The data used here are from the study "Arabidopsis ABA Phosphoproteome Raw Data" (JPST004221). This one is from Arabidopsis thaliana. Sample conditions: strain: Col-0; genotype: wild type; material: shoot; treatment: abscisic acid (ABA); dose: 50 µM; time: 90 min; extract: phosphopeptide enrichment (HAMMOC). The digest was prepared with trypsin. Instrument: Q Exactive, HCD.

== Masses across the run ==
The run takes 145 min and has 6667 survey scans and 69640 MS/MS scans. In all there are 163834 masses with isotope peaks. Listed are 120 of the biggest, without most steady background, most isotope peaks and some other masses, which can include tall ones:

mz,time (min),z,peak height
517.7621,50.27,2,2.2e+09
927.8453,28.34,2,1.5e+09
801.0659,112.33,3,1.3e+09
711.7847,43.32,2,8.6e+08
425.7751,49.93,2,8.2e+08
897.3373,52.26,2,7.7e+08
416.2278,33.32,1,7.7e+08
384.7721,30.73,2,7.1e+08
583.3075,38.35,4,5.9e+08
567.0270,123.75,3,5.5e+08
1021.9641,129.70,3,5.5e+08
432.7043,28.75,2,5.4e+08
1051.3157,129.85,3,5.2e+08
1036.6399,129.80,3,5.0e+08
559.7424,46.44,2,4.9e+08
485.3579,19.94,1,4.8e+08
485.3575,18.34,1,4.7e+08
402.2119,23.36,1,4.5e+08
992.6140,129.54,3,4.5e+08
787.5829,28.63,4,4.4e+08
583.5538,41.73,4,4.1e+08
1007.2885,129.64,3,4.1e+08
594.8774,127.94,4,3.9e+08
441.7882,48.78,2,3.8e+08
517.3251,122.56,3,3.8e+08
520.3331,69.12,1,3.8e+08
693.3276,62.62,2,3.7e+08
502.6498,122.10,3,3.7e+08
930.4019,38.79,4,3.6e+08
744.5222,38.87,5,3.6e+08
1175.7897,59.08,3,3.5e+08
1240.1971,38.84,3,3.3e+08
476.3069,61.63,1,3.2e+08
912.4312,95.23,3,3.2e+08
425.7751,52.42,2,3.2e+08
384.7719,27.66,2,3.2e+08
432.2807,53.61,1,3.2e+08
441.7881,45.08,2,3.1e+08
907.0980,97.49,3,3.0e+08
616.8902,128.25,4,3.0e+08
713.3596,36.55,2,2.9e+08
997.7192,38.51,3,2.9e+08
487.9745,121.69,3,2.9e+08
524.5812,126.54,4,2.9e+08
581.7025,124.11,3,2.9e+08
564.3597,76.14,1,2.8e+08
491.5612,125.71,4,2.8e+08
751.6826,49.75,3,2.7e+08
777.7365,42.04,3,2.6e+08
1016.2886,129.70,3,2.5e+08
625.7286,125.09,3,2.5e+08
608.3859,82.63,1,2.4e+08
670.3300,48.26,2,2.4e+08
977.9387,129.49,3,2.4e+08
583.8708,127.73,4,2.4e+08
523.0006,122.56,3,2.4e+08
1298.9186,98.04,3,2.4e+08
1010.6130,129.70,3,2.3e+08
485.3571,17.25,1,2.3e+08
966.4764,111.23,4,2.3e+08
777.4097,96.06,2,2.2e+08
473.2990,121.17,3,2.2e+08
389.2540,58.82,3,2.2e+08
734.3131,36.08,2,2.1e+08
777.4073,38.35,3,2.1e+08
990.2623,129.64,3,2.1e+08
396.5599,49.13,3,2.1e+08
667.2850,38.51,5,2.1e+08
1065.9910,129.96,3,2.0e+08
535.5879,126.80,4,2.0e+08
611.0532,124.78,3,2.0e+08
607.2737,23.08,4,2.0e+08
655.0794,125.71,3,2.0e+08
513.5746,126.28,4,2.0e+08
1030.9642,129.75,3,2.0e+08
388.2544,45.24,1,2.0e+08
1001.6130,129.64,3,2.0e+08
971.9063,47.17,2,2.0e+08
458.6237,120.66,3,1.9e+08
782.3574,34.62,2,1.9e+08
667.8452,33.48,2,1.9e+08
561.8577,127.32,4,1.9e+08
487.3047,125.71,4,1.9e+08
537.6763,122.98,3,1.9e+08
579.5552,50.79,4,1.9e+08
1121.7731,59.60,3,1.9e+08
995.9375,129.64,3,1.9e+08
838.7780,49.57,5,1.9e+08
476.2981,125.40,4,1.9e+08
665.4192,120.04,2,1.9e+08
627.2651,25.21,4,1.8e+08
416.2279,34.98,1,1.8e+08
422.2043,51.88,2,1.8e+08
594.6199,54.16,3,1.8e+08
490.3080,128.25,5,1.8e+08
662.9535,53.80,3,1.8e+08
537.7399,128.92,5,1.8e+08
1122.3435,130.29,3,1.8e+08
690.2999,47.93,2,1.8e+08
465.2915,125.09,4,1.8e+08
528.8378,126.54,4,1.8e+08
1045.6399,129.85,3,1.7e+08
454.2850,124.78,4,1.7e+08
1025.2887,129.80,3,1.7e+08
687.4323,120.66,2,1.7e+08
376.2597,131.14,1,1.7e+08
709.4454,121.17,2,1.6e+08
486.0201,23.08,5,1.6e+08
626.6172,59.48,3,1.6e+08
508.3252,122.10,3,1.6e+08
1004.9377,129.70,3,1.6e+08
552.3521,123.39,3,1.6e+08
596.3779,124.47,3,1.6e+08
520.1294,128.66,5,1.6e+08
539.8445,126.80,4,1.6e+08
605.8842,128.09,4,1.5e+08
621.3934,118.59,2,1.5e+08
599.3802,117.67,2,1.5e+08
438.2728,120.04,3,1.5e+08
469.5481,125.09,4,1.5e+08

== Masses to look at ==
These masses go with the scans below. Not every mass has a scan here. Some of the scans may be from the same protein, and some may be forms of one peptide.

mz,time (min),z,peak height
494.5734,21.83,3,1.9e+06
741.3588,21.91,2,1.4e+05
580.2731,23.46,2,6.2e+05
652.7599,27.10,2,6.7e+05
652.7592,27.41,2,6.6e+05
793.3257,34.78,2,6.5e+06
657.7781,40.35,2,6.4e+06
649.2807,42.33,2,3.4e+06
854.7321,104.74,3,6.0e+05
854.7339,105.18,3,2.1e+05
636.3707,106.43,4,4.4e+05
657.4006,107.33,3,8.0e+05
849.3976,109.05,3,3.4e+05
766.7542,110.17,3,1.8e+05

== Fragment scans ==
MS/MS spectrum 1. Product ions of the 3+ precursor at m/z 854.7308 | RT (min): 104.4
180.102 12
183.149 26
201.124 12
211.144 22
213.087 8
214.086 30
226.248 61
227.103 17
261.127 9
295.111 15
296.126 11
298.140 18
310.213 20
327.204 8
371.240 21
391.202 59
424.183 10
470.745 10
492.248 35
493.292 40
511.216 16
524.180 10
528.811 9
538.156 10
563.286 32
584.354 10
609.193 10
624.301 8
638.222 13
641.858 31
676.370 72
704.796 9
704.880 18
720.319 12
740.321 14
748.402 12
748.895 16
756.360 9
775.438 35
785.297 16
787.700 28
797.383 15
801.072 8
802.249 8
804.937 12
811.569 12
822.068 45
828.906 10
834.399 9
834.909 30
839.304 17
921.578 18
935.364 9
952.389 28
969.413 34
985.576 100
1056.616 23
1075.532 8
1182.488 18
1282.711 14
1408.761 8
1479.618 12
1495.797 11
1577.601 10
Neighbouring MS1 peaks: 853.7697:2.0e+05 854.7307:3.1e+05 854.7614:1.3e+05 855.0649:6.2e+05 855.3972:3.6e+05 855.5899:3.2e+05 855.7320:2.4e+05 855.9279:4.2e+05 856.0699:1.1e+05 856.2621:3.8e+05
Ion assignments: 391.202 = y3 +PM[Oxidation]K, 492.248 = y4 +T, 563.286 = y5 +A, 676.370 = y6 +I, 775.438 = y7 +V, 985.576 = y9 +PL, 493.292 = y9^2, 1056.616 = y10 +A, 528.811 = y10^2, 1282.711 = y12 +PE, 641.858 = y12^2, 797.383 = y15^2 +SGS[Phospho], 295.111 = b2 +FM[Oxidation], 524.180 = b4 +ND, 638.222 = b5 +N, 785.297 = b6 +F, 969.413 = b8 +AI, 1577.601 = b14, 327.204 = y3-64, 921.578 = y9-64, 1408.761 = y14-98, 704.880 = y14-98^2, 1495.797 = y15-98, 748.402 = y15-98^2, 804.937 = y16-98^2, 839.304 = b7-17, 952.389 = b8-17, 1182.488 = b11-98, 1479.618 = b14-98, 822.068 = p-98^3, 183.149 = PL-28 internal, 201.124 = IS internal, 211.144 = PL internal, 227.103 = PE internal, 298.140 = PEA internal, 310.213 = PLV internal
Call: FM[Oxidation]NDNFAISGS[Phospho]PEAPLVIATPM[Oxidation]K (0.95)

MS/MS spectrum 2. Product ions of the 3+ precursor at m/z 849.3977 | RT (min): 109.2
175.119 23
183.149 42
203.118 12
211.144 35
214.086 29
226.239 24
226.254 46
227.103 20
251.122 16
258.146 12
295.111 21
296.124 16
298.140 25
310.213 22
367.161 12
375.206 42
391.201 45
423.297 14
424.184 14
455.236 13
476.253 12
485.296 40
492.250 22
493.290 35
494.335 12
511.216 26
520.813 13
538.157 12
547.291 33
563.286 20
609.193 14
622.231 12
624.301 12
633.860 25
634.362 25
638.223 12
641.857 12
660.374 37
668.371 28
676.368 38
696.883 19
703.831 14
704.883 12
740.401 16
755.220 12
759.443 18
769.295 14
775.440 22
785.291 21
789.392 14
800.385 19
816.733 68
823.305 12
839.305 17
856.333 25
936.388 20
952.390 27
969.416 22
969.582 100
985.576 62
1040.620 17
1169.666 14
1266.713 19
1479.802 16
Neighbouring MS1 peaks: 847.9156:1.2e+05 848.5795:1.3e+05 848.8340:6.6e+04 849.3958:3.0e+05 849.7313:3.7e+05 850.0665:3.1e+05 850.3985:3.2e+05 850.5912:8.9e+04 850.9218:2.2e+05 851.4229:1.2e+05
Relative to scan 1, the neutral mass is about 16.00 Da lighter. Recurring here: scan 1's b2, b5, b6 and b8. Moved by the same mass: that scan's y3 to 375.206, y4 to 476.253, y5 to 547.291, y6 to 660.374, y7 to 759.443.
Ion assignments: 375.206 = y3 +PMK, 476.253 = y4 +T, 547.291 = y5 +A, 660.374 = y6 +I, 759.443 = y7 +V, 969.582 = y9 +PL, 485.296 = y9^2, 1040.620 = y10 +A, 520.813 = y10^2, 1169.666 = y11 +E, 1266.713 = y12 +P, 633.860 = y12^2, 789.392 = y15^2 +SGS[Phospho], 295.111 = b2 +FM[Oxidation], 638.223 = b5 +NDN, 785.291 = b6 +F, 856.333 = b7 +A, 969.416 = b8 +I, 668.371 = y13-98^2, 696.883 = y14-98^2, 1479.802 = y15-98, 740.401 = y15-98^2, 839.305 = b7-17, 952.390 = b8-17, 816.733 = p-98^3, 183.149 = PL-28 internal, 211.144 = PL internal, 227.103 = PE internal, 258.146 = ISG internal, 298.140 = PEA internal, 310.213 = PLV internal, 423.297 = PLVI internal, 494.335 = PLVIA internal, 634.362 = y12^2 M+1
Call: FM[Oxidation]NDNFAISGS[Phospho]PEAPLVIATPMK (0.99)

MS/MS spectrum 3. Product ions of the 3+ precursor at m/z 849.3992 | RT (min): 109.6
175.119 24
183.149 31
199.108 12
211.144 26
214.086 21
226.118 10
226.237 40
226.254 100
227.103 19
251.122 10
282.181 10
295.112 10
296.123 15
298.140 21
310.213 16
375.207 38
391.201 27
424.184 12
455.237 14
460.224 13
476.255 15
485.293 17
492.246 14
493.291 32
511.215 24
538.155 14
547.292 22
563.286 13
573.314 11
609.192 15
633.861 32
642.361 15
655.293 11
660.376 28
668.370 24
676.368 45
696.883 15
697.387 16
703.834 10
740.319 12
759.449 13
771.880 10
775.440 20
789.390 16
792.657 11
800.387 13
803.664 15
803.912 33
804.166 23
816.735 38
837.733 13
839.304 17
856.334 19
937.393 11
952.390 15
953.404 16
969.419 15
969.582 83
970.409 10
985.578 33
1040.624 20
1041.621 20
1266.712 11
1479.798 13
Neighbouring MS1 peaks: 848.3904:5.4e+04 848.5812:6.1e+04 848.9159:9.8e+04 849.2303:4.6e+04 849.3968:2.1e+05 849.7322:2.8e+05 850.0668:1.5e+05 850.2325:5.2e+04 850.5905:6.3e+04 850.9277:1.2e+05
The same precursor as scan 2 and at about the same time. Shared peaks include that scan's y6, y7, y9, y9^2, y10, y12, y12^2 and y15^2.
Ion assignments: 375.207 = y3 +PMK, 476.255 = y4 +T, 547.292 = y5 +A, 660.376 = y6 +I, 759.449 = y7 +V, 969.582 = y9 +PL, 485.293 = y9^2, 1040.624 = y10 +A, 1266.712 = y12 +PE, 633.861 = y12^2, 789.390 = y15^2 +SGS[Phospho], 295.112 = b2 +FM[Oxidation], 856.334 = b7, 969.419 = b8 +I, 642.361 = y6-18, 668.370 = y13-98^2, 696.883 = y14-98^2, 1479.798 = y15-98, 839.304 = b7-17, 952.390 = b8-17, 816.735 = p-98^3, 282.181 = APL internal, 298.140 = PEA internal, 310.213 = PLV internal, 697.387 = y14-98^2 M+1, 1041.621 = y10 M+1
Call: FM[Oxidation]NDNFAISGS[Phospho]PEAPLVIATPMK (0.99)

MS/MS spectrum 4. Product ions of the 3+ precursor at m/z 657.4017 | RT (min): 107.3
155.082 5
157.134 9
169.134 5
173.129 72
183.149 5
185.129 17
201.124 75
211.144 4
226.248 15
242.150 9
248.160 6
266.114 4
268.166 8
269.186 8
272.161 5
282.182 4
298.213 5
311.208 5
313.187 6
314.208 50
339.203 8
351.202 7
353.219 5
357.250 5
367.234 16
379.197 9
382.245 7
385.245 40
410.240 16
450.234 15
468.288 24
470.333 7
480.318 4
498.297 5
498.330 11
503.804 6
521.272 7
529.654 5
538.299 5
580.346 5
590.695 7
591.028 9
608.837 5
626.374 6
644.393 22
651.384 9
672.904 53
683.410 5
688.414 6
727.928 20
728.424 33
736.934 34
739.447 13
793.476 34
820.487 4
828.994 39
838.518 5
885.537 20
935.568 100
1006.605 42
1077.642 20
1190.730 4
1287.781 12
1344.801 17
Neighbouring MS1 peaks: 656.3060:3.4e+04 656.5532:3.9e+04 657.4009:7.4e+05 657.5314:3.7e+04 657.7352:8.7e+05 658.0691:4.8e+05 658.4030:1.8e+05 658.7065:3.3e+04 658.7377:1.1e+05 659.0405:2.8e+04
Ion assignments: 248.160 = y2 +TK, 739.447 = y6, 838.518 = y7 +V, 935.568 = y8 +P, 468.288 = y8^2, 1006.605 = y9 +A, 503.804 = y9^2, 1077.642 = y10 +A, 1190.730 = y11 +L, 1287.781 = y12 +P, 644.393 = y12^2, 672.904 = y13^2 +G, 736.934 = y14^2 +Q, 793.476 = y15^2 +L, 828.994 = y16^2 +A, 885.537 = y17^2 +L, 590.695 = y17^3, 201.124 = b2 +SL, 314.208 = b3 +L, 385.245 = b4 +A, 498.330 = b5 +L, 683.410 = b7 +QG, 727.928 = y14-18^2, 728.424 = y14-17^2, 820.487 = y16-17^2, 367.234 = b4-18, 480.318 = b5-18, 173.129 = a2, 357.250 = a4, 470.333 = a5, 155.082 = GP internal, 157.134 = LA-28 internal, 183.149 = PL-28 internal, 185.129 = LA internal, 211.144 = PL internal, 242.150 = LQ internal, 268.166 = GPL internal, 282.182 = PLA internal, 298.213 = LLA internal, 313.187 = ALQ internal, 339.203 = GPLA internal, 353.219 = PLAA internal, 688.414 = PVLQHL internal, 591.028 = y17^3 M+1
Call: SLLALQGPLAAPVLQHLTK (0.99)

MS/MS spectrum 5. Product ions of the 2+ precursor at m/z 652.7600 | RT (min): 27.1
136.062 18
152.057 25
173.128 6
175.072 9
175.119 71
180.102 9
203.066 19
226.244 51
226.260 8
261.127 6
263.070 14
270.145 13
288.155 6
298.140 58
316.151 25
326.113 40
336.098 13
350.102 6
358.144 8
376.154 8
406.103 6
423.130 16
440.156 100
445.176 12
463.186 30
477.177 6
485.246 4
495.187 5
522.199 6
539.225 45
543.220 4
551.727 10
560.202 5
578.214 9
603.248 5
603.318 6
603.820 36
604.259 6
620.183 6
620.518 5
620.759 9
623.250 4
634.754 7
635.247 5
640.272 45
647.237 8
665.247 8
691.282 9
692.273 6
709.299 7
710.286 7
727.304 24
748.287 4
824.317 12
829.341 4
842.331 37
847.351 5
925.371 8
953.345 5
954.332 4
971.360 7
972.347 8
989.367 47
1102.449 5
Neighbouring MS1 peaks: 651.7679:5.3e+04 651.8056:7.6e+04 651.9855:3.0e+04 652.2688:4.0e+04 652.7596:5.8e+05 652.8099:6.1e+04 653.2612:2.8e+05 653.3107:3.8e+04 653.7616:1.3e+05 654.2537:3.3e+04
Ion assignments: 175.119 = y1 +R, 326.113 = y2 +C[Trioxidation], 440.156 = y3 +N, 539.225 = y4 +V, 640.272 = y5 +T, 727.304 = y6 +S, 842.331 = y7 +D, 989.367 = y8 +M[Oxidation], 495.187 = y8^2, 1102.449 = y9 +I, 551.727 = y9^2, 203.066 = b2 +DS, 316.151 = b3 +I, 463.186 = b4 +M[Oxidation], 578.214 = b5 +D, 665.247 = b6 +S, 423.130 = y3-17, 522.199 = y4-17, 623.250 = y5-17, 709.299 = y6-18, 824.317 = y7-18, 925.371 = y8-64, 971.360 = y8-18, 972.347 = y8-17, 543.220 = y9-17^2, 298.140 = b3-18, 445.176 = b4-18, 560.202 = b5-18, 647.237 = b6-18, 748.287 = b7-18, 847.351 = b8-18, 175.072 = a2, 288.155 = a3, 620.759 = p-64^2, 261.127 = IM[Oxidation] internal, 263.070 = M[Oxidation]D internal, 350.102 = M[Oxidation]DS internal, 376.154 = IM[Oxidation]D internal
Call: DSIM[Oxidation]DSTVNC[Trioxidation]R (0.90)

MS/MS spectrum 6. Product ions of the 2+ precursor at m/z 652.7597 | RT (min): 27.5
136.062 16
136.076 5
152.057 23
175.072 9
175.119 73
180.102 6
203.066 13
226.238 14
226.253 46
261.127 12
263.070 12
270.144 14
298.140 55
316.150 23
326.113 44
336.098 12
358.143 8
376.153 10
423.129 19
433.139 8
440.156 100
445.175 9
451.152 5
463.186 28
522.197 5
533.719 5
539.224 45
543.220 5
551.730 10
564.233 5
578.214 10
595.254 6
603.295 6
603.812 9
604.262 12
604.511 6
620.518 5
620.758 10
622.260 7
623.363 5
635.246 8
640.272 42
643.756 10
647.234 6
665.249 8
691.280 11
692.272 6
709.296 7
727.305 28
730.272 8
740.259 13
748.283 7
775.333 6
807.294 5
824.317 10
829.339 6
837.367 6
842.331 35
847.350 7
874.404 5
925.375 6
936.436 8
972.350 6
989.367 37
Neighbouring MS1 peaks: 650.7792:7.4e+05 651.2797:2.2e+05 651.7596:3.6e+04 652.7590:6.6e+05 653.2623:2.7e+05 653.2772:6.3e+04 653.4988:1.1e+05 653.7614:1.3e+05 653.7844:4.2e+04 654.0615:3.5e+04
Same precursor as scan 5 and at about the same time. Recurring here: that scan's y2, y3, y4, y5, y6, y7, y8 and y9^2.
Ion assignments: 175.119 = y1 +R, 326.113 = y2 +C[Trioxidation], 440.156 = y3 +N, 539.224 = y4 +V, 640.272 = y5 +T, 727.305 = y6 +S, 842.331 = y7 +D, 989.367 = y8 +M[Oxidation], 551.730 = y9^2 +I, 203.066 = b2 +DS, 316.150 = b3 +I, 463.186 = b4 +M[Oxidation], 578.214 = b5 +D, 665.249 = b6 +S, 423.129 = y3-17, 522.197 = y4-17, 622.260 = y5-18, 709.296 = y6-18, 824.317 = y7-18, 543.220 = y9-17^2, 298.140 = b3-18, 445.175 = b4-18, 647.234 = b6-18, 748.283 = b7-18, 847.350 = b8-18, 175.072 = a2, 620.758 = p-64^2, 643.756 = p-18^2, 261.127 = IM[Oxidation] internal, 263.070 = M[Oxidation]D internal, 376.153 = IM[Oxidation]D internal, 451.152 = M[Oxidation]DST internal
Call: DSIM[Oxidation]DSTVNC[Trioxidation]R (0.90)

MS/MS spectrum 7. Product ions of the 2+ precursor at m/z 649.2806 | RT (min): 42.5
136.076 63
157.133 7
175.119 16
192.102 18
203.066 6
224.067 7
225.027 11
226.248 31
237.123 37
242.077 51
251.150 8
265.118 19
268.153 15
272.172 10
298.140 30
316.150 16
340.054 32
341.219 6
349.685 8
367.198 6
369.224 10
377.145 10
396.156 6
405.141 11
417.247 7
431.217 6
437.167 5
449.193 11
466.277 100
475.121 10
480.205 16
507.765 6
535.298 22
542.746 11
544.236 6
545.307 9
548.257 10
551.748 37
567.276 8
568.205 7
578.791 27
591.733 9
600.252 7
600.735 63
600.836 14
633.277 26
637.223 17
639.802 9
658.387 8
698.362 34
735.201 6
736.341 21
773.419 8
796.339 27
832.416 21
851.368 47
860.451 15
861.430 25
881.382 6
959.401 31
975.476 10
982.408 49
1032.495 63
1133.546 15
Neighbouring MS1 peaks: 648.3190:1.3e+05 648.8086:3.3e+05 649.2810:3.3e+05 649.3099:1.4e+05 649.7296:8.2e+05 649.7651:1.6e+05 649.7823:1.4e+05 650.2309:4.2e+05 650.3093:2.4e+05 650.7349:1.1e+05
Compared with scan 6, this peptide measures about 6.96 Da lighter. Shared peaks include that scan's b2, b3 and y1. Moved by the same mass: that scan's y8 to 982.408.
Ion assignments: 175.119 = y1 +R, 449.193 = y3 +NC[Carbamidomethyl], 548.257 = y4 +V, 736.341 = y6 +ST, 851.368 = y7 +D, 982.408 = y8 +M, 203.066 = b2 +DS, 316.150 = b3 +I, 298.140 = b3-18
Call: DSIMDSTVNC[Carbamidomethyl]R (0.99)

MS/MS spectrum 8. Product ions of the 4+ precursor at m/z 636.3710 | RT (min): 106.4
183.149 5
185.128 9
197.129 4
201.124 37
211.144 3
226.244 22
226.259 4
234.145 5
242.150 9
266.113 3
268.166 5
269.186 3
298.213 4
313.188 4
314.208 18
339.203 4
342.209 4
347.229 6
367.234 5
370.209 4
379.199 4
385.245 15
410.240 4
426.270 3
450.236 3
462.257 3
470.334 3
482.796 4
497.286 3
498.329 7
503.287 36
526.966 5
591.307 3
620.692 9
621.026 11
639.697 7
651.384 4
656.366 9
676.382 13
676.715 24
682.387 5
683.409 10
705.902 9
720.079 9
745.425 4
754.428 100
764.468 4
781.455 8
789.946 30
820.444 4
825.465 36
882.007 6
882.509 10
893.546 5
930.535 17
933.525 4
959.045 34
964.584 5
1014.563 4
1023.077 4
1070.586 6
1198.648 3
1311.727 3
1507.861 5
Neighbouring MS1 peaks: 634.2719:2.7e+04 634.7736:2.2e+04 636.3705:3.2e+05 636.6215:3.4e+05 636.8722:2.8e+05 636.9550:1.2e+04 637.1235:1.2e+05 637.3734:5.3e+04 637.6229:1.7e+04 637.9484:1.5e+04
Against scan 4, this peptide measures about 572.27 Da heavier. Recurring here: that scan's b2, b3, b4, b5 and b7. Moved by the same mass, divided by the ion's charge: that scan's y2 to 820.444 (y7 here), y6 to 1311.727 (y11 here), y8 to 1507.861 (y13 here), y8^2 to 754.428 (y13^2 here), y9^2 to 789.946 (y14^2 here).
Ion assignments: 234.145 = y2 +SK, 347.229 = y3 +L, 462.257 = y4 +D, 820.444 = y7 +TKE, 933.525 = y8 +L, 1070.586 = y9 +H, 1198.648 = y10 +Q, 1311.727 = y11 +L, 656.366 = y11^2, 705.902 = y12^2 +V, 1507.861 = y13 +P, 754.428 = y13^2, 503.287 = y13^3, 789.946 = y14^2 +A, 526.966 = y14^3, 825.465 = y15^2 +A, 882.007 = y16^2 +L, 930.535 = y17^2 +P, 620.692 = y17^3, 959.045 = y18^2 +G, 639.697 = y18^3, 1023.077 = y19^2 +Q, 682.387 = y19^3, 720.079 = y20^3 +L, 781.455 = y22^3 +LA, 201.124 = b2 +SL, 314.208 = b3 +L, 385.245 = b4 +A, 498.329 = b5 +L, 683.409 = b7 +QG, 893.546 = b9 +PL, 964.584 = b10 +A, 745.425 = y13-18^2, 1014.563 = y19-17^2, 367.234 = b4-18, 470.334 = a5, 183.149 = PL-28 internal, 185.128 = LA internal, 197.129 = PV internal, 211.144 = PL internal, 242.150 = LQ internal, 268.166 = GPL internal, 298.213 = LLA internal, 313.188 = ALQ internal, 339.203 = GPLA internal, 370.209 = ALQG internal, 426.270 = LALQ internal, 621.026 = y17^3 M+1, 882.509 = y16^2 M+1
Call: SLLALQGPLAAPVLQHLTKEDLSK (0.99)

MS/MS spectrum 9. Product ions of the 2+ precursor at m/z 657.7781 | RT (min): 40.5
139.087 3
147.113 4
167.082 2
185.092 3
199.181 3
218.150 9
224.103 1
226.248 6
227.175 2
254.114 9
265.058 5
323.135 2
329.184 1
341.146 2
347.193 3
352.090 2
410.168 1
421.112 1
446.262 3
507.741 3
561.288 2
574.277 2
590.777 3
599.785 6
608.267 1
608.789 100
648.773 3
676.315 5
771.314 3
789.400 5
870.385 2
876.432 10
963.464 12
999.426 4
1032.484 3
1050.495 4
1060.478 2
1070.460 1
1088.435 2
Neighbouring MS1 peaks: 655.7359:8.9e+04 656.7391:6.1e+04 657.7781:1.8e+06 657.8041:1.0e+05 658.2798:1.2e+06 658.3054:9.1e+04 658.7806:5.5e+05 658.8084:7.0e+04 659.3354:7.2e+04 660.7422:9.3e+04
Ion assignments: 147.113 = y1 +K, 218.150 = y2 +A, 347.193 = y3 +E, 446.262 = y4 +V, 561.288 = y5 +D, 676.315 = y6 +D, 789.400 = y7 +L, 876.432 = y8 +S, 963.464 = y9 +S, 1050.495 = y10 +S, 574.277 = y11^2 +P, 265.058 = b2 +S[Phospho]P, 352.090 = b3 +S, 329.184 = y3-18, 1032.484 = y10-18, 167.082 = b2-98, 254.114 = b3-98, 341.146 = b4-98, 421.112 = b4-18, 771.314 = b8-98, 870.385 = b9-98, 999.426 = b10-98, 1070.460 = b11-98, 608.789 = p-98^2, 648.773 = p-18^2, 185.092 = PS internal
Call: S[Phospho]PSSSLDDVEAK (0.99)

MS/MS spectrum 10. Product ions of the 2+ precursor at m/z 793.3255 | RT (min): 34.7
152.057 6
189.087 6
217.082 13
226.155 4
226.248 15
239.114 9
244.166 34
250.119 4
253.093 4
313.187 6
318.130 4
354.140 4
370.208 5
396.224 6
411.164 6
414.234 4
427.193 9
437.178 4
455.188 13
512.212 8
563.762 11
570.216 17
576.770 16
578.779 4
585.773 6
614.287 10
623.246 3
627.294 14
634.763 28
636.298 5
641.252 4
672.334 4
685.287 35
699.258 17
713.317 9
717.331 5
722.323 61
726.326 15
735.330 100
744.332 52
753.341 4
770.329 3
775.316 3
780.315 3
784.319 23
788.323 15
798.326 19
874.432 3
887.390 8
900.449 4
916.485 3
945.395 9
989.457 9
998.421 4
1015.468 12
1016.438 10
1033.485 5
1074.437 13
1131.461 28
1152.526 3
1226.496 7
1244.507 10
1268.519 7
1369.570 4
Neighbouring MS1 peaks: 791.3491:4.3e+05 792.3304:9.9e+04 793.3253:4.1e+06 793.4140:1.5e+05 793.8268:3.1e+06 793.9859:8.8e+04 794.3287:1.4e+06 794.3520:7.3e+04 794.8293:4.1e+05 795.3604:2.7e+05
Ion assignments: 244.166 = y2 +PK, 411.164 = y3 +S[Phospho], 512.212 = y4 +T, 641.252 = y5 +E, 788.323 = y6 +F, 887.390 = y7 +V, 1016.438 = y8 +E, 1131.461 = y9 +D, 1268.519 = y10 +H, 634.763 = y10^2, 1369.570 = y11 +T, 685.287 = y11^2, 217.082 = b2 +SE, 318.130 = b3 +T, 455.188 = b4 +H, 570.216 = b5 +D, 699.258 = b6 +E, 798.326 = b7 +V, 945.395 = b8 +F, 1074.437 = b9 +E, 226.155 = y2-18, 313.187 = y3-98, 414.234 = y4-98, 623.246 = y5-18, 998.421 = y8-18, 1033.485 = y9-98, 585.773 = y10-98^2, 636.298 = y11-98^2, 437.178 = b4-18, 780.315 = b7-18, 1244.507 = b11-98, 189.087 = a2, 427.193 = a4, 770.329 = a7, 744.332 = p-98^2, 784.319 = p-18^2, 239.114 = TH internal, 253.093 = HD internal, 354.140 = THD internal
Call: SETHDEVFETS[Phospho]PK (0.99)

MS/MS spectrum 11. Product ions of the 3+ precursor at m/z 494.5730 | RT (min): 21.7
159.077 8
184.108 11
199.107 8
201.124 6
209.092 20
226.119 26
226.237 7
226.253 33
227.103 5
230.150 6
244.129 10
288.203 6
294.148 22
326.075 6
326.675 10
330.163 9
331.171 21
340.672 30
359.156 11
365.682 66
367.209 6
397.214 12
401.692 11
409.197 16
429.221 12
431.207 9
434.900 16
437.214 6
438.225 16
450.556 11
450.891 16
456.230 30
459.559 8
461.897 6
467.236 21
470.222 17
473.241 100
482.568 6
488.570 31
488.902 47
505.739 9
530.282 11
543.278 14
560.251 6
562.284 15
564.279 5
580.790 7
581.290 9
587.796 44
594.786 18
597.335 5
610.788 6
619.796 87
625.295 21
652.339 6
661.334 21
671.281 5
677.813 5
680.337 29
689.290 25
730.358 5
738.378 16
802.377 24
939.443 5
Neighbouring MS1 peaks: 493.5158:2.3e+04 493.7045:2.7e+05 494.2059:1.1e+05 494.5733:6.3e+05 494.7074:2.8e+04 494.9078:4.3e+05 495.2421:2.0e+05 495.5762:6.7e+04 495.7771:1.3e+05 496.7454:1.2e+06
Ion assignments: 294.148 = y2 +M[Oxidation]K, 431.207 = y3 +H, 560.251 = y4 +E, 689.290 = y5 +E, 802.377 = y6 +I, 401.692 = y6^2, 939.443 = y7 +H, 470.222 = y7^2, 505.739 = y8^2 +A, 562.284 = y9^2 +L, 619.796 = y10^2 +D, 456.230 = y11^3 +K, 244.129 = b2 +DK, 359.156 = b3 +D, 543.278 = b5 +LA, 680.337 = b6 +H, 340.672 = b6^2, 397.214 = b7^2 +I, 594.786 = b10^2 +EEH, 230.150 = y2-64, 367.209 = y3-64, 625.295 = y5-64, 671.281 = y5-18, 738.378 = y6-64, 438.225 = y7-64^2, 530.282 = y9-64^2, 587.796 = y10-64^2, 610.788 = y10-18^2, 226.119 = b2-18, 227.103 = b2-17, 652.339 = a6, 473.241 = p-64^3, 488.570 = p-18^3, 488.902 = p-17^3, 437.214 = DLAH internal
Call: DKDLAHIEEHM[Oxidation]K (0.99)

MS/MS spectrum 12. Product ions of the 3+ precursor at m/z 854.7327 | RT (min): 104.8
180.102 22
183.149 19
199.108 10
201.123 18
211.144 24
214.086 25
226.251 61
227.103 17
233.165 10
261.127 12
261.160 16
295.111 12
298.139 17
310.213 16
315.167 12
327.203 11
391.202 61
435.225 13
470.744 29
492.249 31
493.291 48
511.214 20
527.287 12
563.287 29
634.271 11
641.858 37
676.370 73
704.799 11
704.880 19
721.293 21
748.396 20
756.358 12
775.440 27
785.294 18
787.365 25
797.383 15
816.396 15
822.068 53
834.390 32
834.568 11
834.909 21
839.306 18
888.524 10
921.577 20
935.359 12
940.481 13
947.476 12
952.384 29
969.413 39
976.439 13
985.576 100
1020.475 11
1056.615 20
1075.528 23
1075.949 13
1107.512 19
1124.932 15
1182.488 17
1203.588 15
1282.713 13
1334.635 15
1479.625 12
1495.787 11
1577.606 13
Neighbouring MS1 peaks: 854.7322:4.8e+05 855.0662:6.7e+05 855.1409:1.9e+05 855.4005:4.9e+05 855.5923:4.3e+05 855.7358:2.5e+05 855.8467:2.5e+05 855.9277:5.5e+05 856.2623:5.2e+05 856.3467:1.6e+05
Same precursor as scan 1 and at about the same time. Shared peaks include that scan's y6, y7, y9, y9^2, y10, y12, y12^2 and y15^2.
Ion assignments: 391.202 = y3 +PM[Oxidation]K, 492.249 = y4 +T, 563.287 = y5 +A, 676.370 = y6 +I, 775.440 = y7 +V, 888.524 = y8 +L, 985.576 = y9 +P, 493.291 = y9^2, 1056.615 = y10 +A, 1282.713 = y12 +PE, 641.858 = y12^2, 797.383 = y15^2 +SGS[Phospho], 295.111 = b2 +FM[Oxidation], 785.294 = b6, 969.413 = b8 +AI, 1577.606 = b14, 327.203 = y3-64, 921.577 = y9-64, 704.880 = y14-98^2, 1495.787 = y15-98, 748.396 = y15-98^2, 721.293 = b6-64, 839.306 = b7-17, 952.384 = b8-17, 1182.488 = b11-98, 1479.625 = b14-98, 822.068 = p-98^3, 183.149 = PL-28 internal, 199.108 = TP internal, 201.123 = IS internal, 211.144 = PL internal, 227.103 = PE internal, 298.139 = PEA internal, 310.213 = PLV internal
Call: FM[Oxidation]NDNFAISGS[Phospho]PEAPLVIATPM[Oxidation]K (0.85)

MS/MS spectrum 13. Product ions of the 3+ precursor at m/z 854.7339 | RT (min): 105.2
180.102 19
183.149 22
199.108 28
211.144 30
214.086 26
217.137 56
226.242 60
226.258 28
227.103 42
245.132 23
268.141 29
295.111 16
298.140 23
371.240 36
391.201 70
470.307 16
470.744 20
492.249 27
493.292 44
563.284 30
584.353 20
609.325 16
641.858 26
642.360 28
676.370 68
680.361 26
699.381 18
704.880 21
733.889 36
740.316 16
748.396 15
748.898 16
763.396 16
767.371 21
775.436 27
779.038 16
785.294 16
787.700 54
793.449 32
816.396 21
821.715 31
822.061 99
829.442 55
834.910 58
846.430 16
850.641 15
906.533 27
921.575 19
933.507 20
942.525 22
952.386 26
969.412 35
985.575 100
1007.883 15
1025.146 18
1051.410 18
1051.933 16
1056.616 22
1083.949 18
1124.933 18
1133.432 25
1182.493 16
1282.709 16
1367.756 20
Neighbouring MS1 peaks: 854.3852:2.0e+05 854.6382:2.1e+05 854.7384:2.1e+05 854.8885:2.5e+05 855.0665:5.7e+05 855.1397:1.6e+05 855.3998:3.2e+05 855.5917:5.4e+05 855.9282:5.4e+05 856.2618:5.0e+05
The same precursor as scan 12 and at about the same time. Shared peaks include that scan's y5, y6, y7, y9, y9^2, y10, y12 and y12^2.
Ion assignments: 391.201 = y3 +PM[Oxidation]K, 492.249 = y4 +T, 563.284 = y5 +A, 676.370 = y6 +I, 775.436 = y7 +V, 985.575 = y9 +PL, 493.292 = y9^2, 1056.616 = y10 +A, 1282.709 = y12 +PE, 641.858 = y12^2, 295.111 = b2 +FM[Oxidation], 785.294 = b6, 969.412 = b8 +AI, 921.575 = y9-64, 704.880 = y14-98^2, 748.396 = y15-98^2, 952.386 = b8-17, 1182.493 = b11-98, 822.061 = p-98^3, 298.140 = PEA internal, 642.360 = y12^2 M+1, 748.898 = y15-98^2 M+1
Call: FM[Oxidation]NDNFAISGS[Phospho]PEAPLVIATPM[Oxidation]K (0.85)

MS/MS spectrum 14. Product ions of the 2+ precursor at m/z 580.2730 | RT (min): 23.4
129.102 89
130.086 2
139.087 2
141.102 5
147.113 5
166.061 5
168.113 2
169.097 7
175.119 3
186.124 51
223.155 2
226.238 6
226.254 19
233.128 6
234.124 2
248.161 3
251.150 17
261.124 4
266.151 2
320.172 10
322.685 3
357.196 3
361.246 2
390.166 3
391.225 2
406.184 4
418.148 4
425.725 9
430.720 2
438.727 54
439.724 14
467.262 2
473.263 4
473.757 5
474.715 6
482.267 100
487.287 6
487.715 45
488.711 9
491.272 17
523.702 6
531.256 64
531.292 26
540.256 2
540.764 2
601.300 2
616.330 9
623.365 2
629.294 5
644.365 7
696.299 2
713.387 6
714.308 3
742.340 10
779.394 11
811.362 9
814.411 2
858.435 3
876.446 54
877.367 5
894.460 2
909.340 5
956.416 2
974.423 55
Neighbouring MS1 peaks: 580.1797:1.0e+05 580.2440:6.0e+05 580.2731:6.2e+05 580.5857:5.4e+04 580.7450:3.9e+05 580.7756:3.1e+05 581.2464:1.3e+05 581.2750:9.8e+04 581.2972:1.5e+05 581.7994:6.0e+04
Ion assignments: 147.113 = y1 +K, 248.161 = y2 +T, 361.246 = y3 +I, 714.308 = y6 +EGS[Phospho], 877.367 = y7 +Y, 974.423 = y8 +P, 487.715 = y8^2, 186.124 = b2 +GK, 129.102 = y1-18, 130.086 = y1-17, 487.287 = y5-98, 616.330 = y6-98, 696.299 = y6-18, 779.394 = y7-98, 876.446 = y8-98, 956.416 = y8-18, 438.727 = y8-98^2, 168.113 = b2-18, 169.097 = b2-17, 266.151 = b3-17, 814.411 = b8-98, 233.128 = PY-28 internal, 261.124 = PY internal, 390.166 = PYE internal
Call: GKPYEGS[Phospho]ITK (0.99)

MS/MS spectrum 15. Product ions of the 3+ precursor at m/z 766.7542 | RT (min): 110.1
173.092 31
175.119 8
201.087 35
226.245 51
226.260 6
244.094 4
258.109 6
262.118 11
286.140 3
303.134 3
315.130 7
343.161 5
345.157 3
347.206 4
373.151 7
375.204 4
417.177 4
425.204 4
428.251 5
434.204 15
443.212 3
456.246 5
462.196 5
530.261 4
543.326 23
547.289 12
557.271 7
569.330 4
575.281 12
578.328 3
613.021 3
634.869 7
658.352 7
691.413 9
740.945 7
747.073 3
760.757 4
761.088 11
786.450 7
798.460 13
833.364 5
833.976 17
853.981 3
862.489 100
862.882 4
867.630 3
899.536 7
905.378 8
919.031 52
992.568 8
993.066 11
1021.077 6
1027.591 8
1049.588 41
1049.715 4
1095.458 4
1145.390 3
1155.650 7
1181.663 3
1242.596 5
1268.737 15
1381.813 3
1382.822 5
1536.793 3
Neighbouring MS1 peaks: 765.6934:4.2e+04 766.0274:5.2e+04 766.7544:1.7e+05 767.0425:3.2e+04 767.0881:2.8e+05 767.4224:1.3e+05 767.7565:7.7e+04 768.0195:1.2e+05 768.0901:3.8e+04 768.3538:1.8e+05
Ion assignments: 175.119 = y1 +R, 543.326 = y5, 658.352 = y6 +D, 786.450 = y7 +K, 899.536 = y8 +L, 1027.591 = y9 +Q, 1155.650 = y10 +Q, 578.328 = y10^2, 1268.737 = y11 +L, 634.869 = y11^2, 1381.813 = y12 +I, 691.413 = y12^2, 740.945 = y13^2 +V, 798.460 = y14^2 +D, 833.976 = y15^2 +A, 862.489 = y16^2 +G, 919.031 = y17^2 +L, 992.568 = y18^2 +F, 1021.077 = y19^2 +G, 1049.588 = y20^2 +G, 201.087 = b2 +AE, 258.109 = b3 +G, 315.130 = b4 +G, 462.196 = b5 +F, 575.281 = b6 +L, 853.981 = y16-17^2, 557.271 = b6-18, 173.092 = a2, 434.204 = a5, 547.289 = a6, 760.757 = p-18^3, 244.094 = EGG internal, 262.118 = GGF internal, 286.140 = ADV internal, 343.161 = GADV internal, 375.204 = GGFL internal, 761.088 = p-18^3 M+1, 993.066 = y18^2 M+1, 1382.822 = y12 M+1
Call: AEGGFLGADVILQQLKDGPTIR (0.99)

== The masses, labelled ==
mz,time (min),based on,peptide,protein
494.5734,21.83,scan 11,DKDLAHIEEHM[Oxidation]K,GDCST
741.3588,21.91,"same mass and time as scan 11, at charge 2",DKDLAHIEEHM[Oxidation]K,GDCST
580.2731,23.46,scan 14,GKPYEGS[Phospho]ITK,GDCST
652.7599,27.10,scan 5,DSIM[Oxidation]DSTVNC[Trioxidation]R,GDCST
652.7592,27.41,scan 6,DSIM[Oxidation]DSTVNC[Trioxidation]R,GDCST
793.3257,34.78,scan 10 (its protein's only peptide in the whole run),SETHDEVFETS[Phospho]PK,GC2 (rests on one peptide)
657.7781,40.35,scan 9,S[Phospho]PSSSLDDVEAK,Dem-like protein (Q9SZB7)
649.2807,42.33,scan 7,DSIMDSTVNC[Carbamidomethyl]R,GDCST
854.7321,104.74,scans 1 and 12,FM[Oxidation]NDNFAISGS[Phospho]PEAPLVIATPM[Oxidation]K,Dem-like protein (Q9SZB7)
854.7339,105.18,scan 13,FM[Oxidation]NDNFAISGS[Phospho]PEAPLVIATPM[Oxidation]K,Dem-like protein (Q9SZB7)
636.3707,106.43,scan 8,SLLALQGPLAAPVLQHLTKEDLSK,GDCST
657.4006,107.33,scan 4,SLLALQGPLAAPVLQHLTK,GDCST
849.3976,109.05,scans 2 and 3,FM[Oxidation]NDNFAISGS[Phospho]PEAPLVIATPMK,Dem-like protein (Q9SZB7)
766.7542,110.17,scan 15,AEGGFLGADVILQQLKDGPTIR,GDCST

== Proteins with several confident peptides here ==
- Scans 1, 2, 3, 9, 12 and 13: 2 peptides of Dem-like protein (At4g33400, Q9SZB7). These scans cover residues 58-69 and 613-635 of its 645 residues.
- Scans 4, 5, 6, 7, 8, 11, 14 and 15: 6 peptides of Aminomethyltransferase, mitochondrial (GDCST, O65396). These scans cover residues 66-76, 153-164, 182-205, 303-324 and 387-396 of its 408 residues.